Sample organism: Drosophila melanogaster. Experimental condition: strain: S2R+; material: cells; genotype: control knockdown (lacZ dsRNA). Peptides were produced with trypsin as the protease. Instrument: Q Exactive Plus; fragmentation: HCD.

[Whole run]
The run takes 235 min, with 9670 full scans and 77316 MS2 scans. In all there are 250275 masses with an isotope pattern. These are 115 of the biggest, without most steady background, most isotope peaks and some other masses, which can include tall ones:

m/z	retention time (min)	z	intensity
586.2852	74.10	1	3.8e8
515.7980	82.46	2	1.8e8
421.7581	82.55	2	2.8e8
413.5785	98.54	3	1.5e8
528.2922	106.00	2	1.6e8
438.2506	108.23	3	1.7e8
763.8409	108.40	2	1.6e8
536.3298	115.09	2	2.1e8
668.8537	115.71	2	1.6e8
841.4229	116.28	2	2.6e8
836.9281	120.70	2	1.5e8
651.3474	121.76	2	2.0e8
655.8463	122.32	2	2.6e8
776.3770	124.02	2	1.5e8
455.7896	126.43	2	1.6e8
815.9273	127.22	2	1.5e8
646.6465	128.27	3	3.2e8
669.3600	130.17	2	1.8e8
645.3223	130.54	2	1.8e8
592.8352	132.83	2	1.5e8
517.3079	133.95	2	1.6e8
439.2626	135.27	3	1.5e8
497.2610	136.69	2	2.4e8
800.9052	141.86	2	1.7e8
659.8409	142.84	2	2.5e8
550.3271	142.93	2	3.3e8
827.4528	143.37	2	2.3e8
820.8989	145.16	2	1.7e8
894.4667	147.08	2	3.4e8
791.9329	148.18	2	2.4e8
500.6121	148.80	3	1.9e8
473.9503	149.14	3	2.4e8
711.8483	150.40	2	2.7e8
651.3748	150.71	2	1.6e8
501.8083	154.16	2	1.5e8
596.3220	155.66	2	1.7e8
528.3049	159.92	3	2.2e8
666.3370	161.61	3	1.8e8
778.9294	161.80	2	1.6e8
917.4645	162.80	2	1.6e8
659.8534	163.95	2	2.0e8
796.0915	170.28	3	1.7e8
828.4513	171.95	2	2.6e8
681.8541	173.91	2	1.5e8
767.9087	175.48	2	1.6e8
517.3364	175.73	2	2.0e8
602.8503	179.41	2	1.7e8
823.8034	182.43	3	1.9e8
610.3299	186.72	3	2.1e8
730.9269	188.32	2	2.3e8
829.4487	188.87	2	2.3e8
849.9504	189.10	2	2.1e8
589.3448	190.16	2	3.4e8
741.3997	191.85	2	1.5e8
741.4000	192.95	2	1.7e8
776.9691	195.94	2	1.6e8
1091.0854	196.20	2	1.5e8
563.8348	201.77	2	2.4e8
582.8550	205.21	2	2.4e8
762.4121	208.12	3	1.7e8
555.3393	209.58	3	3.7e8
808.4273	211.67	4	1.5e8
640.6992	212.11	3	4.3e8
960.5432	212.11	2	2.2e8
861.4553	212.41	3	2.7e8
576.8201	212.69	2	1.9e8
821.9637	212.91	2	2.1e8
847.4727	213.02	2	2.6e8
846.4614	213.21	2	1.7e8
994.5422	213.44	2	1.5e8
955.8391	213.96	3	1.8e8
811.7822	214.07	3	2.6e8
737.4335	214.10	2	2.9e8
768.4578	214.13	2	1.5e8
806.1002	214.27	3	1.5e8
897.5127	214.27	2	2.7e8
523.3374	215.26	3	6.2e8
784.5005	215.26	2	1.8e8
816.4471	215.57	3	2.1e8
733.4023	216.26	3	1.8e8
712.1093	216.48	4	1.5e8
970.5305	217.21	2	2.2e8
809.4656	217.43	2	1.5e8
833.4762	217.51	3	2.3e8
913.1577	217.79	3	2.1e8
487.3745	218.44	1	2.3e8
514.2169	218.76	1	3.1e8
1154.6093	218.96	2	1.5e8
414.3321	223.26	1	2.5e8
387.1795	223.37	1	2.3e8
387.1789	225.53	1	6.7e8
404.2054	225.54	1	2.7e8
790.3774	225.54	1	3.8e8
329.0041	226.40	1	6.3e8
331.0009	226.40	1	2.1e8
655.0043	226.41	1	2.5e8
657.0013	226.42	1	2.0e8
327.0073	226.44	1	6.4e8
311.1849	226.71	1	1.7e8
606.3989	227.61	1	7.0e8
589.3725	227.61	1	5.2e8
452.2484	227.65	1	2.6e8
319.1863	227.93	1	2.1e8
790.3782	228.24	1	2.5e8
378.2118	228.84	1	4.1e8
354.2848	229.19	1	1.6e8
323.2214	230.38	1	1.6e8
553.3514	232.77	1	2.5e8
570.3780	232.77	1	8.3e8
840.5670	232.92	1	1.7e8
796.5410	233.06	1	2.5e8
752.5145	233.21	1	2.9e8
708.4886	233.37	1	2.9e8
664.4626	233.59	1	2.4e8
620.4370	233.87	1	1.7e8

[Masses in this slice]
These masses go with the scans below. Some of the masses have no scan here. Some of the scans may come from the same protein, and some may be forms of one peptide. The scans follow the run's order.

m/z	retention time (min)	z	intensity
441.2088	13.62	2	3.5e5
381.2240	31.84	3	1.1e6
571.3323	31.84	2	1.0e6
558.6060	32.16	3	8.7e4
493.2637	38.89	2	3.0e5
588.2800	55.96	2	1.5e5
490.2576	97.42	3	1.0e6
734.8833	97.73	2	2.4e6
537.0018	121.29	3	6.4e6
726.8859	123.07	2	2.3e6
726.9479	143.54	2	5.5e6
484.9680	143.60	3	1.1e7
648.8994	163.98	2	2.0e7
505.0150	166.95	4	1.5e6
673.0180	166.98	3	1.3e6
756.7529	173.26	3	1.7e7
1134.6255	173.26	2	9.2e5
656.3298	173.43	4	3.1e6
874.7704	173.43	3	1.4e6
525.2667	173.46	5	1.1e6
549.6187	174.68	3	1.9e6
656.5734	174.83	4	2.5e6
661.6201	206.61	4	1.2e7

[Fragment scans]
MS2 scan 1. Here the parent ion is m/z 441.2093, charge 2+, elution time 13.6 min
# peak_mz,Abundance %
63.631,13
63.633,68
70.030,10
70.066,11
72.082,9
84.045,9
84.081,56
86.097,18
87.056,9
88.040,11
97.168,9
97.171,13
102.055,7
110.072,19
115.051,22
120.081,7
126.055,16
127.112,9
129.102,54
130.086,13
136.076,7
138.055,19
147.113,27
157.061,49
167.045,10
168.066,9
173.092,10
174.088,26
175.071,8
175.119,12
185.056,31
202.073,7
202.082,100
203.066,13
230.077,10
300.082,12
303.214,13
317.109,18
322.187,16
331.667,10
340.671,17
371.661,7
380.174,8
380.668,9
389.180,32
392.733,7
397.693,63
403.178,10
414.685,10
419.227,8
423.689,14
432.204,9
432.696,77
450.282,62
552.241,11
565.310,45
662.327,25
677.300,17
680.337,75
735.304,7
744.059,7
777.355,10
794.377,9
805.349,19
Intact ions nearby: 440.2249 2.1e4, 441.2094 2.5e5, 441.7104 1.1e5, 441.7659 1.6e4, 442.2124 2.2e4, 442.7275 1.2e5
Sequence: SNDDFRK
Probability: 98%
Protein: RNA-binding protein 4F (Rnp4F, Q9W4D2)
Fragment matches: 147.113 = y1 | 303.214 = y2 | 450.282 = y3 | 565.310 = y4 | 680.337 = y5 | 340.671 = y5²⁺ | 794.377 = y6 | 397.693 = y6²⁺ | 202.082 = b2 | 317.109 = b3 | 735.304 = b6 | 129.102 = y1-H2O | 130.086 = y1-NH3 | 662.327 = y5-H2O | 331.667 = y5-H2O²⁺ | 777.355 = y6-NH3 | 389.180 = y6-NH3²⁺ | 185.056 = b2-NH3 | 300.082 = b3-NH3 | 174.088 = a2 | 432.204 = parent-H2O²⁺ | 432.696 = parent-NH3²⁺ | 230.077 = int. ND | 84.081 = immonium K-NH3 | 87.056 = immonium N | 88.040 = immonium D | 120.081 = immonium F

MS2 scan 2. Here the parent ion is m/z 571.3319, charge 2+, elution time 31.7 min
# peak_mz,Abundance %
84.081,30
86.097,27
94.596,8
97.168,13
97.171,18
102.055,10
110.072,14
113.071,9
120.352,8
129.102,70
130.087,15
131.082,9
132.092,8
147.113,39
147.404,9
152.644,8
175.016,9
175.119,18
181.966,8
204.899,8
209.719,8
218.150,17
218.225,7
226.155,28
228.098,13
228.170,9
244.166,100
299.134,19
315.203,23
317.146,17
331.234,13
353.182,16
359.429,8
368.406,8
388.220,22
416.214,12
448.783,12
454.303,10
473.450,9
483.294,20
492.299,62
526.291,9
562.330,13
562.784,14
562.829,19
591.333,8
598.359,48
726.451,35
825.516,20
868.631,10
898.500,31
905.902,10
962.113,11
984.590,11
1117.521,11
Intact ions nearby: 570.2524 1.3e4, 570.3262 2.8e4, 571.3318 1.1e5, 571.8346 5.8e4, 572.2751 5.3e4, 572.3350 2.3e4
Sequence: GTSAVKPSVAPK
Probability: 99%
Protein: RNA-binding protein 4F (Rnp4F, Q9W4D2)
Fragment matches: 147.113 = y1 | 244.166 = y2 | 315.203 = y3 | 598.359 = y6 | 726.451 = y7 | 825.516 = y8 | 448.783 = y9²⁺ | 492.299 = y10²⁺ | 317.146 = b4 | 416.214 = b5 | 898.500 = b10 | 129.102 = y1-H2O | 130.087 = y1-NH3 | 226.155 = y2-H2O | 483.294 = y5-H2O | 228.098 = b3-H2O | 299.134 = b4-H2O | 131.082 = a2 | 388.220 = a5 | 562.330 = parent-H2O²⁺ | 228.170 = int. VK | 84.081 = immonium K-NH3

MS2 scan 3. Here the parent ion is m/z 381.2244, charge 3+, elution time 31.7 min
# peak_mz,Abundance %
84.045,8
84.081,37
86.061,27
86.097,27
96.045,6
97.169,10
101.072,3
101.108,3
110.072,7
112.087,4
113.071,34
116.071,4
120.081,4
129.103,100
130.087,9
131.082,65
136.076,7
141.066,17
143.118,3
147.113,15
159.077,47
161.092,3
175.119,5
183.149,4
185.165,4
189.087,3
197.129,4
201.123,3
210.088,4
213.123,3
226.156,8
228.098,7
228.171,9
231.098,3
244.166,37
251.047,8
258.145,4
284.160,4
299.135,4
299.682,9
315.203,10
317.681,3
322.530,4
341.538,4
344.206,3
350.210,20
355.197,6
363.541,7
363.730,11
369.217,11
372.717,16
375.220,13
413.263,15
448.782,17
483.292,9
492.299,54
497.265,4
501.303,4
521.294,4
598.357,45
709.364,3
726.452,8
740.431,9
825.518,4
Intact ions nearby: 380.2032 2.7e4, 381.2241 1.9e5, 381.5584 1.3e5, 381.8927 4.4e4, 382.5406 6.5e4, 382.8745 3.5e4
The same neutral mass as scan 2, at another charge and at about the same time. Shared peaks include that scan's y1, y2, y3, y6, y7, y8, y9²⁺ and y10²⁺.
Sequence: GTSAVKPSVAPK
Probability: 99%
Protein: RNA-binding protein 4F (Rnp4F, Q9W4D2)
Fragment matches: 147.113 = y1 | 244.166 = y2 | 315.203 = y3 | 501.303 = y5 | 598.357 = y6 | 299.682 = y6²⁺ | 726.452 = y7 | 363.730 = y7²⁺ | 825.518 = y8 | 413.263 = y8²⁺ | 448.782 = y9²⁺ | 492.299 = y10²⁺ | 159.077 = b2 | 129.103 = y1-H2O | 130.087 = y1-NH3 | 226.156 = y2-H2O | 483.292 = y5-H2O | 141.066 = b2-H2O | 228.098 = b3-H2O | 299.135 = b4-H2O | 131.082 = a2 | 375.220 = parent-H2O³⁺ | 161.092 = int. TS-CO | 189.087 = int. TS | 228.171 = int. VK | 258.145 = int. SAV | 284.160 = int. PSV | 355.197 = int. PSVA | 84.081 = immonium K-NH3 | 101.108 = immonium K

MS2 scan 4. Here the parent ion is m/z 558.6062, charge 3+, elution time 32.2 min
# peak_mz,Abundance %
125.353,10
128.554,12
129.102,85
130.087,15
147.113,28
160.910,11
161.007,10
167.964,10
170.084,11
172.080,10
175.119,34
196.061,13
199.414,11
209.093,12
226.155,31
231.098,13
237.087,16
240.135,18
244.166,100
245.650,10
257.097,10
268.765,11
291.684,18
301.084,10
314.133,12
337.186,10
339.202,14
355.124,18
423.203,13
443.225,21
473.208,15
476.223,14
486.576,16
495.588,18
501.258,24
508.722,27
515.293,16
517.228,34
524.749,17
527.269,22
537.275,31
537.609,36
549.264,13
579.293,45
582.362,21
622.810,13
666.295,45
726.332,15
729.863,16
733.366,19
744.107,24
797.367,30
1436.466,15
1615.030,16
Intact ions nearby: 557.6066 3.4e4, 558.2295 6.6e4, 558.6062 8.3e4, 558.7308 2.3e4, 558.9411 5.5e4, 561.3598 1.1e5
Sequence: GDEKKEEEM(+15.99)PAAVPK
Probability: 90%
Protein: RNA-binding protein 4F (Rnp4F, Q9W4D2)
Fragment matches: 147.113 = y1 | 244.166 = y2 | 582.362 = y6 | 291.684 = y6²⁺ | 622.810 = y11²⁺ | 501.258 = y13³⁺ | 473.208 = b8²⁺ | 666.295 = b12²⁺ | 129.102 = y1-H2O | 130.087 = y1-NH3 | 226.155 = y2-H2O | 537.275 = parent-CH4SO³⁺ | 240.135 = int. PAA | 339.202 = int. PAAV | 537.609 = parent-CH4SO³⁺ M+1

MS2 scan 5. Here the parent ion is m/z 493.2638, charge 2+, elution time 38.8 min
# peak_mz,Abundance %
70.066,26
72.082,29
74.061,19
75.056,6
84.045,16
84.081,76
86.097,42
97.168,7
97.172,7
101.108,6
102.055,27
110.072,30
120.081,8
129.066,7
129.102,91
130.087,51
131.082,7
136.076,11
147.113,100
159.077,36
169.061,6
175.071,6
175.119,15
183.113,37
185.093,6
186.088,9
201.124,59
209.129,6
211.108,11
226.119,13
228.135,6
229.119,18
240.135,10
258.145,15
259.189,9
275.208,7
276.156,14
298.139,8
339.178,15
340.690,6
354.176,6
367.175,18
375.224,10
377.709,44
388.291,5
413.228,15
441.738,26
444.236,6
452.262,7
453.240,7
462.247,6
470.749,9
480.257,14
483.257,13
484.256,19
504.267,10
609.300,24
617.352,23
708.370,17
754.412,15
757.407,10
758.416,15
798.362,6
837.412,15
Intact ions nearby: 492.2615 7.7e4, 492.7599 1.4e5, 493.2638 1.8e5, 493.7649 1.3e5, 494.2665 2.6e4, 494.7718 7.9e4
Sequence: no confident match

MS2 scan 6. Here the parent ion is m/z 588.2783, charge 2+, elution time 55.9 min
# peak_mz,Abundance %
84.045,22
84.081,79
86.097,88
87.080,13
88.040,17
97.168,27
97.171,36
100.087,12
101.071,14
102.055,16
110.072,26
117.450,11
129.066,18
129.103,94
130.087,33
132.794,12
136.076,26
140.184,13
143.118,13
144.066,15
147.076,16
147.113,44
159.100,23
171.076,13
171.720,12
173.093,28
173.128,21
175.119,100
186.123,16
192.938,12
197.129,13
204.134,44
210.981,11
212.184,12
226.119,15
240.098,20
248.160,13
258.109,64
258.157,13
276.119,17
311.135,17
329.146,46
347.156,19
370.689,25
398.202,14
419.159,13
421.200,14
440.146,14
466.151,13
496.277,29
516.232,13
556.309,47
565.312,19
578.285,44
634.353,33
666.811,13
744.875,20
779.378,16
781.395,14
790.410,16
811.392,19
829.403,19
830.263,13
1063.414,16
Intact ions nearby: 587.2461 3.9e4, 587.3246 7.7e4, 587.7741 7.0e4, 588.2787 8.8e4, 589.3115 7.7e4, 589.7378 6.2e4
Sequence: no confident match

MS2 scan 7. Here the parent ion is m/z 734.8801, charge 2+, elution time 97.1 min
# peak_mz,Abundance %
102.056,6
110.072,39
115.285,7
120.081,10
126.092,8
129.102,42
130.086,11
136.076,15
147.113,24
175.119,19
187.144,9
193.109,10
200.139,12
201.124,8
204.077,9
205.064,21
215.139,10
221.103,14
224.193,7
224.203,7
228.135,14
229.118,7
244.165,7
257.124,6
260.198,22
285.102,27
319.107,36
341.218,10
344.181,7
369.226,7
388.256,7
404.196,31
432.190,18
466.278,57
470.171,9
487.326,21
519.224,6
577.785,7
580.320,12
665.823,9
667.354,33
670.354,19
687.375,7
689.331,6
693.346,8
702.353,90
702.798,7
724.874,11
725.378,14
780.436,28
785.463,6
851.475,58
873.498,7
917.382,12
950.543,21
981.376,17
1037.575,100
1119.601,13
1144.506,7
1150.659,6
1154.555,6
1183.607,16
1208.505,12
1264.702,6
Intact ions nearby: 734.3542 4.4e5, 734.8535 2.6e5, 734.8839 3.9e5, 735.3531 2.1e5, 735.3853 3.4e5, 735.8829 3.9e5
Sequence: GM(+15.99)NISVAISNPPPR
Probability: 99%
Protein: RNA-binding protein 4F (Rnp4F, Q9W4D2)
Fragment matches: 175.119 = y1 | 369.226 = y3 | 466.278 = y4 | 580.320 = y5 | 667.354 = y6 | 780.436 = y7 | 851.475 = y8 | 950.543 = y9 | 1037.575 = y10 | 1150.659 = y11 | 1264.702 = y12 | 205.064 = b2 | 319.107 = b3 | 432.190 = b4 | 519.224 = b5 | 689.331 = b7 | 404.196 = a4

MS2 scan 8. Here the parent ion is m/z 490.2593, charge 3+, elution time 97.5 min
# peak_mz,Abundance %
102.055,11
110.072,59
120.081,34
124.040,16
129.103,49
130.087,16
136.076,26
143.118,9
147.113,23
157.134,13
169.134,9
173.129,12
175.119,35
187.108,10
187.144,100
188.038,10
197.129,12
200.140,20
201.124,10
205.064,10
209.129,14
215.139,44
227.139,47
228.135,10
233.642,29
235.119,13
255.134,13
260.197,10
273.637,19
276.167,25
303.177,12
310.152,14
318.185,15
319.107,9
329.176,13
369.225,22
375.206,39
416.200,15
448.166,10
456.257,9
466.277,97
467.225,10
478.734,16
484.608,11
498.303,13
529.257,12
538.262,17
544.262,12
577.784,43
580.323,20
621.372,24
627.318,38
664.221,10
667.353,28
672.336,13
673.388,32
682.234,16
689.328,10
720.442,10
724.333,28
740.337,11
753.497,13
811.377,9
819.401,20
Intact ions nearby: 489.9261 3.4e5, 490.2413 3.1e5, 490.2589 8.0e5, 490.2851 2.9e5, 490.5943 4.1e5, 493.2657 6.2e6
Same neutral mass as scan 7, at another charge and at about the same time. Recurring here: that scan's b2, b3, b7, y1, y3, y4, y5 and y6.
Sequence: GM(+15.99)NISVAISNPPPR
Probability: 95%
Protein: RNA-binding protein 4F (Rnp4F, Q9W4D2)
Fragment matches: 175.119 = y1 | 369.225 = y3 | 466.277 = y4 | 233.642 = y4²⁺ | 580.323 = y5 | 667.353 = y6 | 205.064 = b2 | 319.107 = b3 | 689.328 = b7

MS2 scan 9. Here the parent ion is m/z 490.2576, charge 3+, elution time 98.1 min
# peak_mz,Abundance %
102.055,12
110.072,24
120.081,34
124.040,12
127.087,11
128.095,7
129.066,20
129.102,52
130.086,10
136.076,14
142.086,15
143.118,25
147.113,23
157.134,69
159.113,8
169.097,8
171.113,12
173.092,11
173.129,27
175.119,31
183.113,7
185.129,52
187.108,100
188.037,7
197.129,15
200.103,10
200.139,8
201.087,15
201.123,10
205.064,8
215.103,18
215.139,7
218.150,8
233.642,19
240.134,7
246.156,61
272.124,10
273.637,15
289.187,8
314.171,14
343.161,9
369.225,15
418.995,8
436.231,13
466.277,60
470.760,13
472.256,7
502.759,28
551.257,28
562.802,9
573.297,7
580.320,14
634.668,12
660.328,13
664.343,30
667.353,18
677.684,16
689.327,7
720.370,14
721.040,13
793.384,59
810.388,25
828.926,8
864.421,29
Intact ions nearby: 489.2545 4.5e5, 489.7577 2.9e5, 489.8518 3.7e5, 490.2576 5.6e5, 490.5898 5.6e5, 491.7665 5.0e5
Same precursor as scan 8. Shared peaks include that scan's b2, b7, y1, y3, y4, y4²⁺, y5 and y6.
Sequence: GM(+15.99)NISVAISNPPPR
Probability: 90%
Protein: RNA-binding protein 4F (Rnp4F, Q9W4D2)
Fragment matches: 175.119 = y1 | 369.225 = y3 | 466.277 = y4 | 233.642 = y4²⁺ | 580.320 = y5 | 667.353 = y6 | 205.064 = b2 | 689.327 = b7

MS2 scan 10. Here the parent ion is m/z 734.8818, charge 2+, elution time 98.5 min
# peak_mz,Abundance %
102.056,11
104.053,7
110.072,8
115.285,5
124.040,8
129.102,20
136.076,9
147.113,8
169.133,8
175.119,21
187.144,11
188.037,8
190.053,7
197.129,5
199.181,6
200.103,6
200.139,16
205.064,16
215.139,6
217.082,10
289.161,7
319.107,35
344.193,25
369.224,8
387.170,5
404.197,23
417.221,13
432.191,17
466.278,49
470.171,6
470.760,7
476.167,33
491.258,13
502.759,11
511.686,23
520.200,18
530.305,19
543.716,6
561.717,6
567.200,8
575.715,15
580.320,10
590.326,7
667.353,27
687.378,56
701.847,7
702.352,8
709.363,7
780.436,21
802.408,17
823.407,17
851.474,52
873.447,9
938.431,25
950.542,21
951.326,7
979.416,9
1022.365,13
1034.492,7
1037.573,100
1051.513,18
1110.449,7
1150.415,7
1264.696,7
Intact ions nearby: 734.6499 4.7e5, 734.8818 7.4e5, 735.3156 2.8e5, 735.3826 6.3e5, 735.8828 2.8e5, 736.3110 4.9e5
Same neutral mass as scan 9, in a different charge state and at about the same time. Recurring here: scan 9's b2, y1, y3, y4, y5 and y6.
Sequence: GM(+15.99)NISVAISNPPPR
Probability: 99%
Protein: RNA-binding protein 4F (Rnp4F, Q9W4D2)
Fragment matches: 175.119 = y1 | 369.224 = y3 | 466.278 = y4 | 580.320 = y5 | 667.353 = y6 | 780.436 = y7 | 851.474 = y8 | 950.542 = y9 | 1037.573 = y10 | 1264.696 = y12 | 205.064 = b2 | 319.107 = b3 | 432.191 = b4 | 802.408 = b8 | 404.197 = a4 | 104.053 = immonium M

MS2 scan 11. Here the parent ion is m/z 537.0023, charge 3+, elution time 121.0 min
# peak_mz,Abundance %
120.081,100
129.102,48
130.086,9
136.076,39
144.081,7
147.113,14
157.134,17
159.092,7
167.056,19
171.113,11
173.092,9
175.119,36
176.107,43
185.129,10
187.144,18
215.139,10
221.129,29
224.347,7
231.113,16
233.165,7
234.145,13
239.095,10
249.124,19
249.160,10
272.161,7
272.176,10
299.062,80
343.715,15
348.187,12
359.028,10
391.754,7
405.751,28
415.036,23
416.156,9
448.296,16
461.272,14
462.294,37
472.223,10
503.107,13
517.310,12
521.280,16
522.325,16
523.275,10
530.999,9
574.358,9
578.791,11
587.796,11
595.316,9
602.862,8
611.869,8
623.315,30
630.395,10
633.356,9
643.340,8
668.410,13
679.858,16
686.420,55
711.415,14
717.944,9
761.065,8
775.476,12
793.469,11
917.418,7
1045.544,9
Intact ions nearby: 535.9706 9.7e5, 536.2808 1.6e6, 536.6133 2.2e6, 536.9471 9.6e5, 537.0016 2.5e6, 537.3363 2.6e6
Sequence: RRVPTSLIPTTLVR
Probability: 90%
Protein: RNA-binding protein 4F (Rnp4F, Q9W4D2)
Fragment matches: 175.119 = y1 | 686.420 = y6 | 343.715 = y6²⁺ | 405.751 = b7²⁺ | 462.294 = b8²⁺ | 611.869 = b11²⁺ | 668.410 = b12²⁺ | 717.944 = b13²⁺ | 793.469 = b7-NH3 | 602.862 = b11-H2O²⁺ | 530.999 = parent-H2O³⁺

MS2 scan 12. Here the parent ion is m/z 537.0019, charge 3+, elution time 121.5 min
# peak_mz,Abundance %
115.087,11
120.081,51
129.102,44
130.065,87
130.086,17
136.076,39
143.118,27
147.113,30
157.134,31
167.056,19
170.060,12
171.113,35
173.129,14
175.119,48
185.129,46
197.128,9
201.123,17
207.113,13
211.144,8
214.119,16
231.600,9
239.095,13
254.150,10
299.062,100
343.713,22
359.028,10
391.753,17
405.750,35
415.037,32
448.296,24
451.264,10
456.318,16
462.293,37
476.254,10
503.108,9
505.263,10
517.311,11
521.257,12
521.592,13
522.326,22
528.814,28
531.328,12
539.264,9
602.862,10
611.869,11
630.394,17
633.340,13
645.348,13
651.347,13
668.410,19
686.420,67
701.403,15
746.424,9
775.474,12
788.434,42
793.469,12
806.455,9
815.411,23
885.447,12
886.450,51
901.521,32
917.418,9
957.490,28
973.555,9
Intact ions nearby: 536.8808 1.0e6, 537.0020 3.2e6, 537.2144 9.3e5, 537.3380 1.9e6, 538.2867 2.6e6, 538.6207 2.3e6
Same precursor as scan 11 and at about the same time. Shared peaks include scan 11's b7²⁺, b8²⁺, b11²⁺, b12²⁺, y1, y6 and y6²⁺.
Sequence: RRVPTSLIPTTLVR
Probability: 90%
Protein: RNA-binding protein 4F (Rnp4F, Q9W4D2)
Fragment matches: 175.119 = y1 | 686.420 = y6 | 343.713 = y6²⁺ | 405.750 = b7²⁺ | 462.293 = b8²⁺ | 611.869 = b11²⁺ | 668.410 = b12²⁺ | 793.469 = b7-NH3 | 602.862 = b11-H2O²⁺ | 531.328 = parent-NH3³⁺

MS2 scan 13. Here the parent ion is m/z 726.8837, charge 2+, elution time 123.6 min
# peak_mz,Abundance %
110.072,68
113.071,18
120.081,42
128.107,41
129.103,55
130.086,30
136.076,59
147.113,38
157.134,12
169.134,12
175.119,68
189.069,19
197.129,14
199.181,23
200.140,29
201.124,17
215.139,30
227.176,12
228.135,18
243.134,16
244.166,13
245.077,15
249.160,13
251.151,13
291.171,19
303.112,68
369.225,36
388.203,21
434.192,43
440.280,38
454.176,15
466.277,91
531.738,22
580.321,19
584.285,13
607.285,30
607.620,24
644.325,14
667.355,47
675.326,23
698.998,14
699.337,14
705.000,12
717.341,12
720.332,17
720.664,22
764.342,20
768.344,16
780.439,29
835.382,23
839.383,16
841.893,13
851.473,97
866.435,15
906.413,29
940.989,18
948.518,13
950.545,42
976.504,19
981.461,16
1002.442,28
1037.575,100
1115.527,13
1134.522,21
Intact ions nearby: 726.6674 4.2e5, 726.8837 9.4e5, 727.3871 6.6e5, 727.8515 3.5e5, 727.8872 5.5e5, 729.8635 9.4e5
Relative to scan 7, the neutral mass is about 15.99 Da lighter. Shared peaks include that scan's y3, y4, y5, y6, y7, y8, y9 and y10. Shifted by that mass: that scan's b2 to 189.069, b3 to 303.112.
Sequence: GMNISVAISNPPPR
Probability: 99%
Protein: RNA-binding protein 4F (Rnp4F, Q9W4D2)
Fragment matches: 175.119 = y1 | 369.225 = y3 | 466.277 = y4 | 580.321 = y5 | 667.355 = y6 | 780.439 = y7 | 851.473 = y8 | 950.545 = y9 | 1037.575 = y10 | 189.069 = b2 | 303.112 = b3 | 584.285 = b6-H2O

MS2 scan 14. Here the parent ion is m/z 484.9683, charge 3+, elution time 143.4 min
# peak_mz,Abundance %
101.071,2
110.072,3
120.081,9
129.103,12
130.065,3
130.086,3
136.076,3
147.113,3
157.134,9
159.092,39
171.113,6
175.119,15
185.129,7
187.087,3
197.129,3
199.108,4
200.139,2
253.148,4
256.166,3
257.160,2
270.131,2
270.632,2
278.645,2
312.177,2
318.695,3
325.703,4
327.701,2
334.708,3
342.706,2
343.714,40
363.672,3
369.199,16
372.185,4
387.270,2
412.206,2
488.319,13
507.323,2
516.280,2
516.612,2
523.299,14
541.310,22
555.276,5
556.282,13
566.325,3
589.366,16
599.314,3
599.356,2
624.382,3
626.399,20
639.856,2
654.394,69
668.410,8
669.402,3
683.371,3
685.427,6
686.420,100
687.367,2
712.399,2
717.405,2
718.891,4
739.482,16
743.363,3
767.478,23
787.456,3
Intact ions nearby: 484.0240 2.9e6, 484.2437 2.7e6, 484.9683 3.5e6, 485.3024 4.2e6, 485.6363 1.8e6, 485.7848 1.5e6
Relative to scan 12, the neutral mass is about 156.10 Da lighter. Shared peaks include scan 12's y1, y6 and y6²⁺. Shifted by that mass, divided by the ion's charge: scan 12's b7²⁺ to 327.701 (b6²⁺ here).
Sequence: RVPTSLIPTTLVR
Probability: 99%
Protein: RNA-binding protein 4F (Rnp4F, Q9W4D2)
Fragment matches: 175.119 = y1 | 387.270 = y3 | 488.319 = y4 | 589.366 = y5 | 686.420 = y6 | 343.714 = y6²⁺ | 541.310 = b5 | 654.394 = b6 | 327.701 = b6²⁺ | 767.478 = b7 | 257.160 = y2-NH3 | 668.410 = y6-H2O | 334.708 = y6-H2O²⁺ | 120.081 = b2-NH3²⁺ | 523.299 = b5-H2O | 318.695 = b6-H2O²⁺ | 626.399 = a6 | 739.482 = a7 | 171.113 = int. PT-CO | 197.129 = int. VP | 199.108 = int. PT

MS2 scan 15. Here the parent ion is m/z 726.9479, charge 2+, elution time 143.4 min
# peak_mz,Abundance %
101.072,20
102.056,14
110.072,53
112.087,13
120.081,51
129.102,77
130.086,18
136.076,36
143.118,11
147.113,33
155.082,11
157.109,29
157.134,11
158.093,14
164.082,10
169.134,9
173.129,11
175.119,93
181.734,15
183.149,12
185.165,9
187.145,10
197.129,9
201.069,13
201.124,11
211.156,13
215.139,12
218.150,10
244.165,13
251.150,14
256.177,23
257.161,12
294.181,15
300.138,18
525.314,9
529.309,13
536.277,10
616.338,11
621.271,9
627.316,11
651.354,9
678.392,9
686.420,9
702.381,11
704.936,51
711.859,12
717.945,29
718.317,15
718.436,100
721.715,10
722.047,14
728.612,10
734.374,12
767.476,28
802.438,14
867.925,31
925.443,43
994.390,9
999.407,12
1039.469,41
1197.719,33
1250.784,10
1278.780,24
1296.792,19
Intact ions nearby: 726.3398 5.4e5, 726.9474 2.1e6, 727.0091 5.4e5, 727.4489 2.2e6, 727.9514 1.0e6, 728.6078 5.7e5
Same neutral mass as scan 14, in a different charge state and at about the same time. Recurring here: scan 14's b7, y1 and y6.
Sequence: RVPTSLIPTTLVR
Probability: 90%
Protein: RNA-binding protein 4F (Rnp4F, Q9W4D2)
Fragment matches: 175.119 = y1 | 686.420 = y6 | 1197.719 = y11 | 1296.792 = y12 | 256.177 = b2 | 767.476 = b7 | 1278.780 = b12 | 157.109 = y1-H2O | 158.093 = y1-NH3 | 257.161 = y2-NH3 | 1250.784 = a12 | 717.945 = parent-H2O²⁺ | 718.436 = parent-NH3²⁺ | 112.087 = immonium R-NH3

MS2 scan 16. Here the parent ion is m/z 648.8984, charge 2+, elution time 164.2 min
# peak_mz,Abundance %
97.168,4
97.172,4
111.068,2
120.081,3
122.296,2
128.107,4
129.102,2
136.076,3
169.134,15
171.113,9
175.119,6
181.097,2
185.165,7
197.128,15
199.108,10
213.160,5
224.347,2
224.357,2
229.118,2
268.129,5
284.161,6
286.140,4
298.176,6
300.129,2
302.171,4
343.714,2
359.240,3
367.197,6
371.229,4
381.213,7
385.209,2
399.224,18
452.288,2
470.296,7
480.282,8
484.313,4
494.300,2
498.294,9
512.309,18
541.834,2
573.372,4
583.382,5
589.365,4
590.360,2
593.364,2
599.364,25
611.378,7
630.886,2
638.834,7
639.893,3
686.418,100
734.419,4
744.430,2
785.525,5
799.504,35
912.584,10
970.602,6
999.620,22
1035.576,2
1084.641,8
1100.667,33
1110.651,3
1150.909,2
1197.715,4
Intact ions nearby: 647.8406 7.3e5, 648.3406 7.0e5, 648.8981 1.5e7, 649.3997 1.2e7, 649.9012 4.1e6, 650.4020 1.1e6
Against scan 15, the neutral mass is about 156.10 Da lighter. The peaks in common include that scan's y1, y6 and y11. Shifted by that mass: that scan's b7 to 611.378 (b6 here).
Sequence: VPTSLIPTTLVR
Probability: 99%
Protein: RNA-binding protein 4F (Rnp4F, Q9W4D2)
Fragment matches: 175.119 = y1 | 589.365 = y5 | 686.418 = y6 | 343.714 = y6²⁺ | 799.504 = y7 | 912.584 = y8 | 999.620 = y9 | 1100.667 = y10 | 1197.715 = y11 | 599.364 = y11²⁺ | 197.128 = b2 | 298.176 = b3 | 385.209 = b4 | 498.294 = b5 | 611.378 = b6 | 541.834 = y10-H2O²⁺ | 590.360 = y11-H2O²⁺ | 367.197 = b4-H2O | 480.282 = b5-H2O | 593.364 = b6-H2O | 169.134 = a2 | 470.296 = a5 | 583.382 = a6 | 639.893 = parent-H2O²⁺ | 171.113 = int. PT-CO | 181.097 = int. PT-H2O | 185.165 = int. LV-CO | 199.108 = int. PT | 213.160 = int. LV | 268.129 = int. PTS-H2O | 284.161 = int. TSL-H2O | 286.140 = int. PTS | 302.171 = int. TSL | 399.224 = int. PTSL | 512.309 = int. PTSLI

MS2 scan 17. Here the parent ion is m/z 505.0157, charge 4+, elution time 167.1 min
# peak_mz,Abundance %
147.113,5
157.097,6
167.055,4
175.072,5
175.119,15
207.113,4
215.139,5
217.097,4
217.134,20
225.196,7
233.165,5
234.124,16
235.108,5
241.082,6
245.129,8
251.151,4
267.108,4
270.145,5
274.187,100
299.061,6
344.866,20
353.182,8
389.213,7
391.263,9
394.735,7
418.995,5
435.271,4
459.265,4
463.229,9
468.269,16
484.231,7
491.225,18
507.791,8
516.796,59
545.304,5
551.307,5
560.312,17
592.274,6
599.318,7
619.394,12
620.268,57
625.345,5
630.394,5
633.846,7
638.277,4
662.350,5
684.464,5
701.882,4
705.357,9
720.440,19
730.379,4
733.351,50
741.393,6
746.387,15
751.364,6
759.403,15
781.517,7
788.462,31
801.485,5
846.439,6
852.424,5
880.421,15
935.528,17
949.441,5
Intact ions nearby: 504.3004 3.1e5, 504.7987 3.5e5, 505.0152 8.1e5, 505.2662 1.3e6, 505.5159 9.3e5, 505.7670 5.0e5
Sequence: EELHELFSPFGTIKDVR
Probability: 99%
Protein: RNA-binding protein 4F (Rnp4F, Q9W4D2)
Fragment matches: 175.119 = y1 | 274.187 = y2 | 389.213 = y3 | 630.394 = y5 | 788.462 = y7 | 394.735 = y7²⁺ | 935.528 = y8 | 468.269 = y8²⁺ | 516.796 = y9²⁺ | 344.866 = y9³⁺ | 560.312 = y10²⁺ | 633.846 = y11²⁺ | 638.277 = b5 | 751.364 = b6 | 459.265 = y8-H2O²⁺ | 507.791 = y9-H2O²⁺ | 551.307 = y10-H2O²⁺ | 241.082 = b2-H2O | 491.225 = b4-H2O | 620.268 = b5-H2O | 733.351 = b6-H2O | 880.421 = b7-H2O | 484.231 = b8-H2O²⁺ | 207.113 = int. FS-CO | 215.139 = int. TI | 217.097 = int. FS-H2O | 217.134 = int. PF-CO | 235.108 = int. FS | 245.129 = int. PF | 251.151 = int. LH | 267.108 = int. HE

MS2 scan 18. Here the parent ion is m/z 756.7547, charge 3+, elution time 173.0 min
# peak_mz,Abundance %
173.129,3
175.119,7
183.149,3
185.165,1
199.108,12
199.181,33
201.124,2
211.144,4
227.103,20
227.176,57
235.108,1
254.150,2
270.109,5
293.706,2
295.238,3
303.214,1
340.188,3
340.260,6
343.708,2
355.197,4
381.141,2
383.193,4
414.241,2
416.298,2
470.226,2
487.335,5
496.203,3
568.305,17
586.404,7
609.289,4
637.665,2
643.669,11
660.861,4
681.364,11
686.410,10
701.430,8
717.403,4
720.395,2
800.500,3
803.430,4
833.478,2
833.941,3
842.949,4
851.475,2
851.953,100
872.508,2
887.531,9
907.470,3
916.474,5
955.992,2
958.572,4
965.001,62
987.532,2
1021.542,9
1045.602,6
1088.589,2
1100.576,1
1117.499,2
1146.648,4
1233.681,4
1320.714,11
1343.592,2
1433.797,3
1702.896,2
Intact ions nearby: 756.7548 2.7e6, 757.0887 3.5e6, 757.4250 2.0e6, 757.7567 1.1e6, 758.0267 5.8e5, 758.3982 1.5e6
Sequence: LLLPEPGDISSTSASVDVAIKR
Probability: 99%
Protein: RNA-binding protein 4F (Rnp4F, Q9W4D2)
Fragment matches: 175.119 = y1 | 303.214 = y2 | 416.298 = y3 | 487.335 = y4 | 586.404 = y5 | 293.706 = y5²⁺ | 701.430 = y6 | 800.500 = y7 | 887.531 = y8 | 958.572 = y9 | 1045.602 = y10 | 1146.648 = y11 | 1233.681 = y12 | 1320.714 = y13 | 660.861 = y13²⁺ | 1433.797 = y14 | 717.403 = y14²⁺ | 803.430 = y16²⁺ | 1702.896 = y17 | 851.953 = y17²⁺ | 916.474 = y18²⁺ | 965.001 = y19²⁺ | 643.669 = y19³⁺ | 1021.542 = y20²⁺ | 681.364 = y20³⁺ | 227.176 = b2 | 340.260 = b3 | 842.949 = y17-H2O²⁺ | 907.470 = y18-H2O²⁺ | 955.992 = y19-H2O²⁺ | 199.181 = a2 | 173.129 = int. IS-CO | 183.149 = int. LP-CO | 199.108 = int. PE-CO | 201.124 = int. IS | 211.144 = int. LP | 227.103 = int. PE | 270.109 = int. PGD | 340.188 = int. LPE | 383.193 = int. PGDI | 470.226 = int. PGDIS | 496.203 = int. PEPGD | 609.289 = int. PEPGDI

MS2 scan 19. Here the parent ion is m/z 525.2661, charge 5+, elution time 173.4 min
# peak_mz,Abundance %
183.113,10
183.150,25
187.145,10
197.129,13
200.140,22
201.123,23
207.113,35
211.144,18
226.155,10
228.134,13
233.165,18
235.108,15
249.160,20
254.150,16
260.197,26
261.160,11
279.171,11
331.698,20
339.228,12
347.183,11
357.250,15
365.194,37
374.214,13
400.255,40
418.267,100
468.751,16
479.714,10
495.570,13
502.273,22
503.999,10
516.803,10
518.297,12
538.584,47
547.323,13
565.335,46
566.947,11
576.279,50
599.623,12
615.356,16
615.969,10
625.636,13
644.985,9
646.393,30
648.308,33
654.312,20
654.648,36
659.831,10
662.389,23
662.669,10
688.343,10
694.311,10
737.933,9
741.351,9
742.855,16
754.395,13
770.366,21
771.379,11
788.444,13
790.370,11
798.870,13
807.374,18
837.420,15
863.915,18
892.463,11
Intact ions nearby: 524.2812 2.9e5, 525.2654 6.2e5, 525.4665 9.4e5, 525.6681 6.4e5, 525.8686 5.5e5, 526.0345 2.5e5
Sequence: NLHPAC(+125.05)SKEELHELFSPFGTIK
Probability: 90%
Protein: RNA-binding protein 4F (Rnp4F, Q9W4D2)
Fragment matches: 260.197 = y2 | 418.267 = y4 | 565.335 = y5 | 662.389 = y6 | 331.698 = y6²⁺ | 228.134 = b2 | 365.194 = b3 | 742.855 = b12²⁺ | 495.570 = b12³⁺ | 807.374 = b13²⁺ | 538.584 = b13³⁺ | 863.915 = b14²⁺ | 576.279 = b14³⁺ | 654.312 = b16³⁺ | 400.255 = y4-H2O | 201.123 = y4-NH3²⁺ | 547.323 = y5-H2O | 347.183 = b3-H2O | 200.140 = a2 | 207.113 = int. FS-CO | 233.165 = int. LF-CO | 235.108 = int. FS | 261.160 = int. LF | 654.648 = b16³⁺ M+1

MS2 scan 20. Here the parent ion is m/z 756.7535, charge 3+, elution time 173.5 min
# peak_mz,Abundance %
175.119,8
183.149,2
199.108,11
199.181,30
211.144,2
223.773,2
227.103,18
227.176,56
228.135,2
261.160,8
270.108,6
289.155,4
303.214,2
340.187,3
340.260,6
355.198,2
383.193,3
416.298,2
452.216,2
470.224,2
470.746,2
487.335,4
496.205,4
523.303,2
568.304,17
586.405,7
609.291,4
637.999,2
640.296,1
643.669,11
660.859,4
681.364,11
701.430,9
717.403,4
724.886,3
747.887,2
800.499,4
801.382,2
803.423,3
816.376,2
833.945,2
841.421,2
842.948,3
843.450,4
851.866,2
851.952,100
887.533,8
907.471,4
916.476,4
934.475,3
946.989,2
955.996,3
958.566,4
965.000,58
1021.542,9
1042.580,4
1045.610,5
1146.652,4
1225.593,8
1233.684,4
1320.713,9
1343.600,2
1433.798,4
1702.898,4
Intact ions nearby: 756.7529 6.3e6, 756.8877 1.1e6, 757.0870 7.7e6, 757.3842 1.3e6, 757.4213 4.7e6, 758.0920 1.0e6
Same precursor as scan 18 and at about the same time. Recurring here: that scan's y16²⁺, y17, y17²⁺, y18²⁺, y19²⁺, y19³⁺, y20²⁺ and y20³⁺.
Sequence: LLLPEPGDISSTSASVDVAIKR
Probability: 99%
Protein: RNA-binding protein 4F (Rnp4F, Q9W4D2)
Fragment matches: 175.119 = y1 | 303.214 = y2 | 416.298 = y3 | 487.335 = y4 | 586.405 = y5 | 701.430 = y6 | 800.499 = y7 | 887.533 = y8 | 958.566 = y9 | 523.303 = y10²⁺ | 1146.652 = y11 | 1233.684 = y12 | 1320.713 = y13 | 660.859 = y13²⁺ | 1433.798 = y14 | 717.403 = y14²⁺ | 803.423 = y16²⁺ | 1702.898 = y17 | 851.952 = y17²⁺ | 916.476 = y18²⁺ | 965.000 = y19²⁺ | 643.669 = y19³⁺ | 1021.542 = y20²⁺ | 681.364 = y20³⁺ | 227.176 = b2 | 340.260 = b3 | 842.948 = y17-H2O²⁺ | 907.471 = y18-H2O²⁺ | 955.996 = y19-H2O²⁺ | 199.181 = a2 | 183.149 = int. LP-CO | 199.108 = int. PE-CO | 211.144 = int. LP | 227.103 = int. PE | 270.108 = int. PGD | 340.187 = int. LPE | 383.193 = int. PGDI | 470.224 = int. PGDIS | 496.205 = int. PEPGD | 609.291 = int. PEPGDI | 843.450 = y17-H2O²⁺ M+1

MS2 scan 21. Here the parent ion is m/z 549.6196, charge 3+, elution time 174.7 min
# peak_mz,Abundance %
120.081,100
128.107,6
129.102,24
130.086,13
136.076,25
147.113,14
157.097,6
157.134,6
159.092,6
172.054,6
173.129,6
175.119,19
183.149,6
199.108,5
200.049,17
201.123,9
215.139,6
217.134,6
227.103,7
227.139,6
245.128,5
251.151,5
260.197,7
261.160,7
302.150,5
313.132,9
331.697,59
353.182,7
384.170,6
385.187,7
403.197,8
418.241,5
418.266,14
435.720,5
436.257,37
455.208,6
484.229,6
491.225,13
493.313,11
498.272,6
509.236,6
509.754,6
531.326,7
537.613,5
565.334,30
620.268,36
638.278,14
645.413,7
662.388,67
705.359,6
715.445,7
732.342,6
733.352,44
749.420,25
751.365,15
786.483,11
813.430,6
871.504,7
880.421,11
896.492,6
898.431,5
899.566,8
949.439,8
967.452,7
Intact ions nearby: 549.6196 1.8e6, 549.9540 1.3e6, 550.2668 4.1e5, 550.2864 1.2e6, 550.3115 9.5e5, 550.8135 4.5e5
Against scan 17, the neutral mass is about 370.20 Da lighter. The peaks in common include that scan's b5 and b6. Shifted by that mass, divided by the ion's charge: that scan's y5 to 260.197 (y2 here), y7 to 418.266 (y4 here), y8 to 565.334 (y5 here), y9²⁺ to 331.697 (y6²⁺ here).
Sequence: EELHELFSPFGTIK
Probability: 99%
Protein: RNA-binding protein 4F (Rnp4F, Q9W4D2)
Fragment matches: 147.113 = y1 | 260.197 = y2 | 418.266 = y4 | 565.334 = y5 | 662.388 = y6 | 331.697 = y6²⁺ | 749.420 = y7 | 896.492 = y8 | 509.236 = b4 | 638.278 = b5 | 751.365 = b6 | 898.431 = b7 | 129.102 = y1-H2O | 130.086 = y1-NH3 | 201.123 = y4-NH3²⁺ | 491.225 = b4-H2O | 620.268 = b5-H2O | 733.352 = b6-H2O | 880.421 = b7-H2O | 967.452 = b8-H2O | 484.229 = b8-H2O²⁺ | 215.139 = int. TI | 217.134 = int. PF-CO | 245.128 = int. PF | 251.151 = int. LH | 261.160 = int. LF | 302.150 = int. PFG | 403.197 = int. PFGT | 120.081 = immonium F

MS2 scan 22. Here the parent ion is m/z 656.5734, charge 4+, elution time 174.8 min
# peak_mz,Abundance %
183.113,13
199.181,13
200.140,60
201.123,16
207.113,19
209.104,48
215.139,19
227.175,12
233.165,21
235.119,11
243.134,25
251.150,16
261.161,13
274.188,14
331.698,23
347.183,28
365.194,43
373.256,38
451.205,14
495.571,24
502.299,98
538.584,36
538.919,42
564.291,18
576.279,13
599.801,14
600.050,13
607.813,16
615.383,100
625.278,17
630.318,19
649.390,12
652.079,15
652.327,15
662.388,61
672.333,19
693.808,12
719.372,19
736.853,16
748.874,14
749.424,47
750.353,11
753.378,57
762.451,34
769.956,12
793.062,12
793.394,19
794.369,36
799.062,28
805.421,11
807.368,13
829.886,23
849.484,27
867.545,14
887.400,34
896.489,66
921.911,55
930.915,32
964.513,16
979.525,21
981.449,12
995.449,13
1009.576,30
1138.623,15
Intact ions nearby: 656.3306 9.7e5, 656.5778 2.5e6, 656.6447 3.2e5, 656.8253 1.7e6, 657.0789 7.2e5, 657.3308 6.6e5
Sequence: NLHPAC(+125.05)SKEELHELFSPFGTIK as its M+1 isotope
Probability: 50%
Protein: RNA-binding protein 4F (Rnp4F, Q9W4D2), if the peptide is right
Fragment matches: 662.388 = y6 | 331.698 = y6²⁺ | 749.424 = y7 | 896.489 = y8 | 1009.576 = y9 | 1138.623 = y10 | 753.378 = y19³⁺ | 799.062 = y20³⁺ | 365.194 = b3 | 495.571 = b12³⁺ | 807.368 = b13²⁺ | 538.584 = b13³⁺ | 576.279 = b14³⁺ | 201.123 = y4-NH3²⁺ | 347.183 = b3-H2O | 200.140 = a2 | 652.079 = parent-NH3⁴⁺ | 538.919 = b13³⁺ M+1 | 652.327 = parent-NH3⁴⁺ M+1

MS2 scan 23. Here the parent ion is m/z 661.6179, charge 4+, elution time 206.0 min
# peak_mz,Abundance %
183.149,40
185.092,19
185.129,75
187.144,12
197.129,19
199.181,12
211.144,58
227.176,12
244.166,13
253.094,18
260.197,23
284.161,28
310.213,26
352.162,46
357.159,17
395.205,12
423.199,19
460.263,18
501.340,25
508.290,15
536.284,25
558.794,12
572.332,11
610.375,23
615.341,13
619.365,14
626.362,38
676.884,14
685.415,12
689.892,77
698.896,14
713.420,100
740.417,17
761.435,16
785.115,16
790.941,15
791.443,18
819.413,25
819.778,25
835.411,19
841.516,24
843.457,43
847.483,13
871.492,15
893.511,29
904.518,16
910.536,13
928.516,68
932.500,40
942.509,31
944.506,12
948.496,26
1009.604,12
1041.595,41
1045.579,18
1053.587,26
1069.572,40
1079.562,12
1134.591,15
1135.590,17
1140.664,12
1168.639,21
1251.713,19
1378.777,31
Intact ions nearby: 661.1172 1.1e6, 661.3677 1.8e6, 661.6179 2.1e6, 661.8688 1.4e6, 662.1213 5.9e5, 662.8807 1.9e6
Sequence: unknown

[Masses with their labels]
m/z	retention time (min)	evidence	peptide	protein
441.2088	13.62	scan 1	SNDDFRK	Rnp4F
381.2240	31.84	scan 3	GTSAVKPSVAPK	Rnp4F
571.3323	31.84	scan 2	GTSAVKPSVAPK	Rnp4F
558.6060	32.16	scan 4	GDEKKEEEM(+15.99)PAAVPK	Rnp4F
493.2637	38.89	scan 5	unknown	-
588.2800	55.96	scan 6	unknown	-
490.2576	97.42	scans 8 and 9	GM(+15.99)NISVAISNPPPR	Rnp4F
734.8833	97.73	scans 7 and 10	GM(+15.99)NISVAISNPPPR	Rnp4F
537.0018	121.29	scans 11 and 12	RRVPTSLIPTTLVR	Rnp4F
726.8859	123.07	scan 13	GMNISVAISNPPPR	Rnp4F
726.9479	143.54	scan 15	RVPTSLIPTTLVR	Rnp4F
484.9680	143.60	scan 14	RVPTSLIPTTLVR	Rnp4F
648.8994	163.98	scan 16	VPTSLIPTTLVR	Rnp4F
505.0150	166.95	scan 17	EELHELFSPFGTIKDVR	Rnp4F
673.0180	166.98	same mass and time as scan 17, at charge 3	EELHELFSPFGTIKDVR	Rnp4F
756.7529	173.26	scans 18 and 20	LLLPEPGDISSTSASVDVAIKR	Rnp4F
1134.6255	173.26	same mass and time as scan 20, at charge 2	LLLPEPGDISSTSASVDVAIKR	Rnp4F
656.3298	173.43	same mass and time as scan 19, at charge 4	NLHPAC(+125.05)SKEELHELFSPFGTIK	Rnp4F
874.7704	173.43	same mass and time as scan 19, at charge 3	NLHPAC(+125.05)SKEELHELFSPFGTIK	Rnp4F
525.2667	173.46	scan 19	NLHPAC(+125.05)SKEELHELFSPFGTIK	Rnp4F
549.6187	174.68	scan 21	EELHELFSPFGTIK	Rnp4F
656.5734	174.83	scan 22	NLHPAC(+125.05)SKEELHELFSPFGTIK as its M+1 isotope (only a guess)	Rnp4F, if the peptide is right
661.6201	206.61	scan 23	unknown	-

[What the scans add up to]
- Scans 1, 2, 3, 4, 7, 8, 9, 10, 11, 12, 13, 14, 15, 16, 17, 18, 19, 20 and 21: 11 peptides of RNA-binding protein 4F (Rnp4F, Q9W4D2). These scans cover residues 730-754, 791-830, 840-861 and 915-936 of its 941 residues. Scan 22 may belong here too.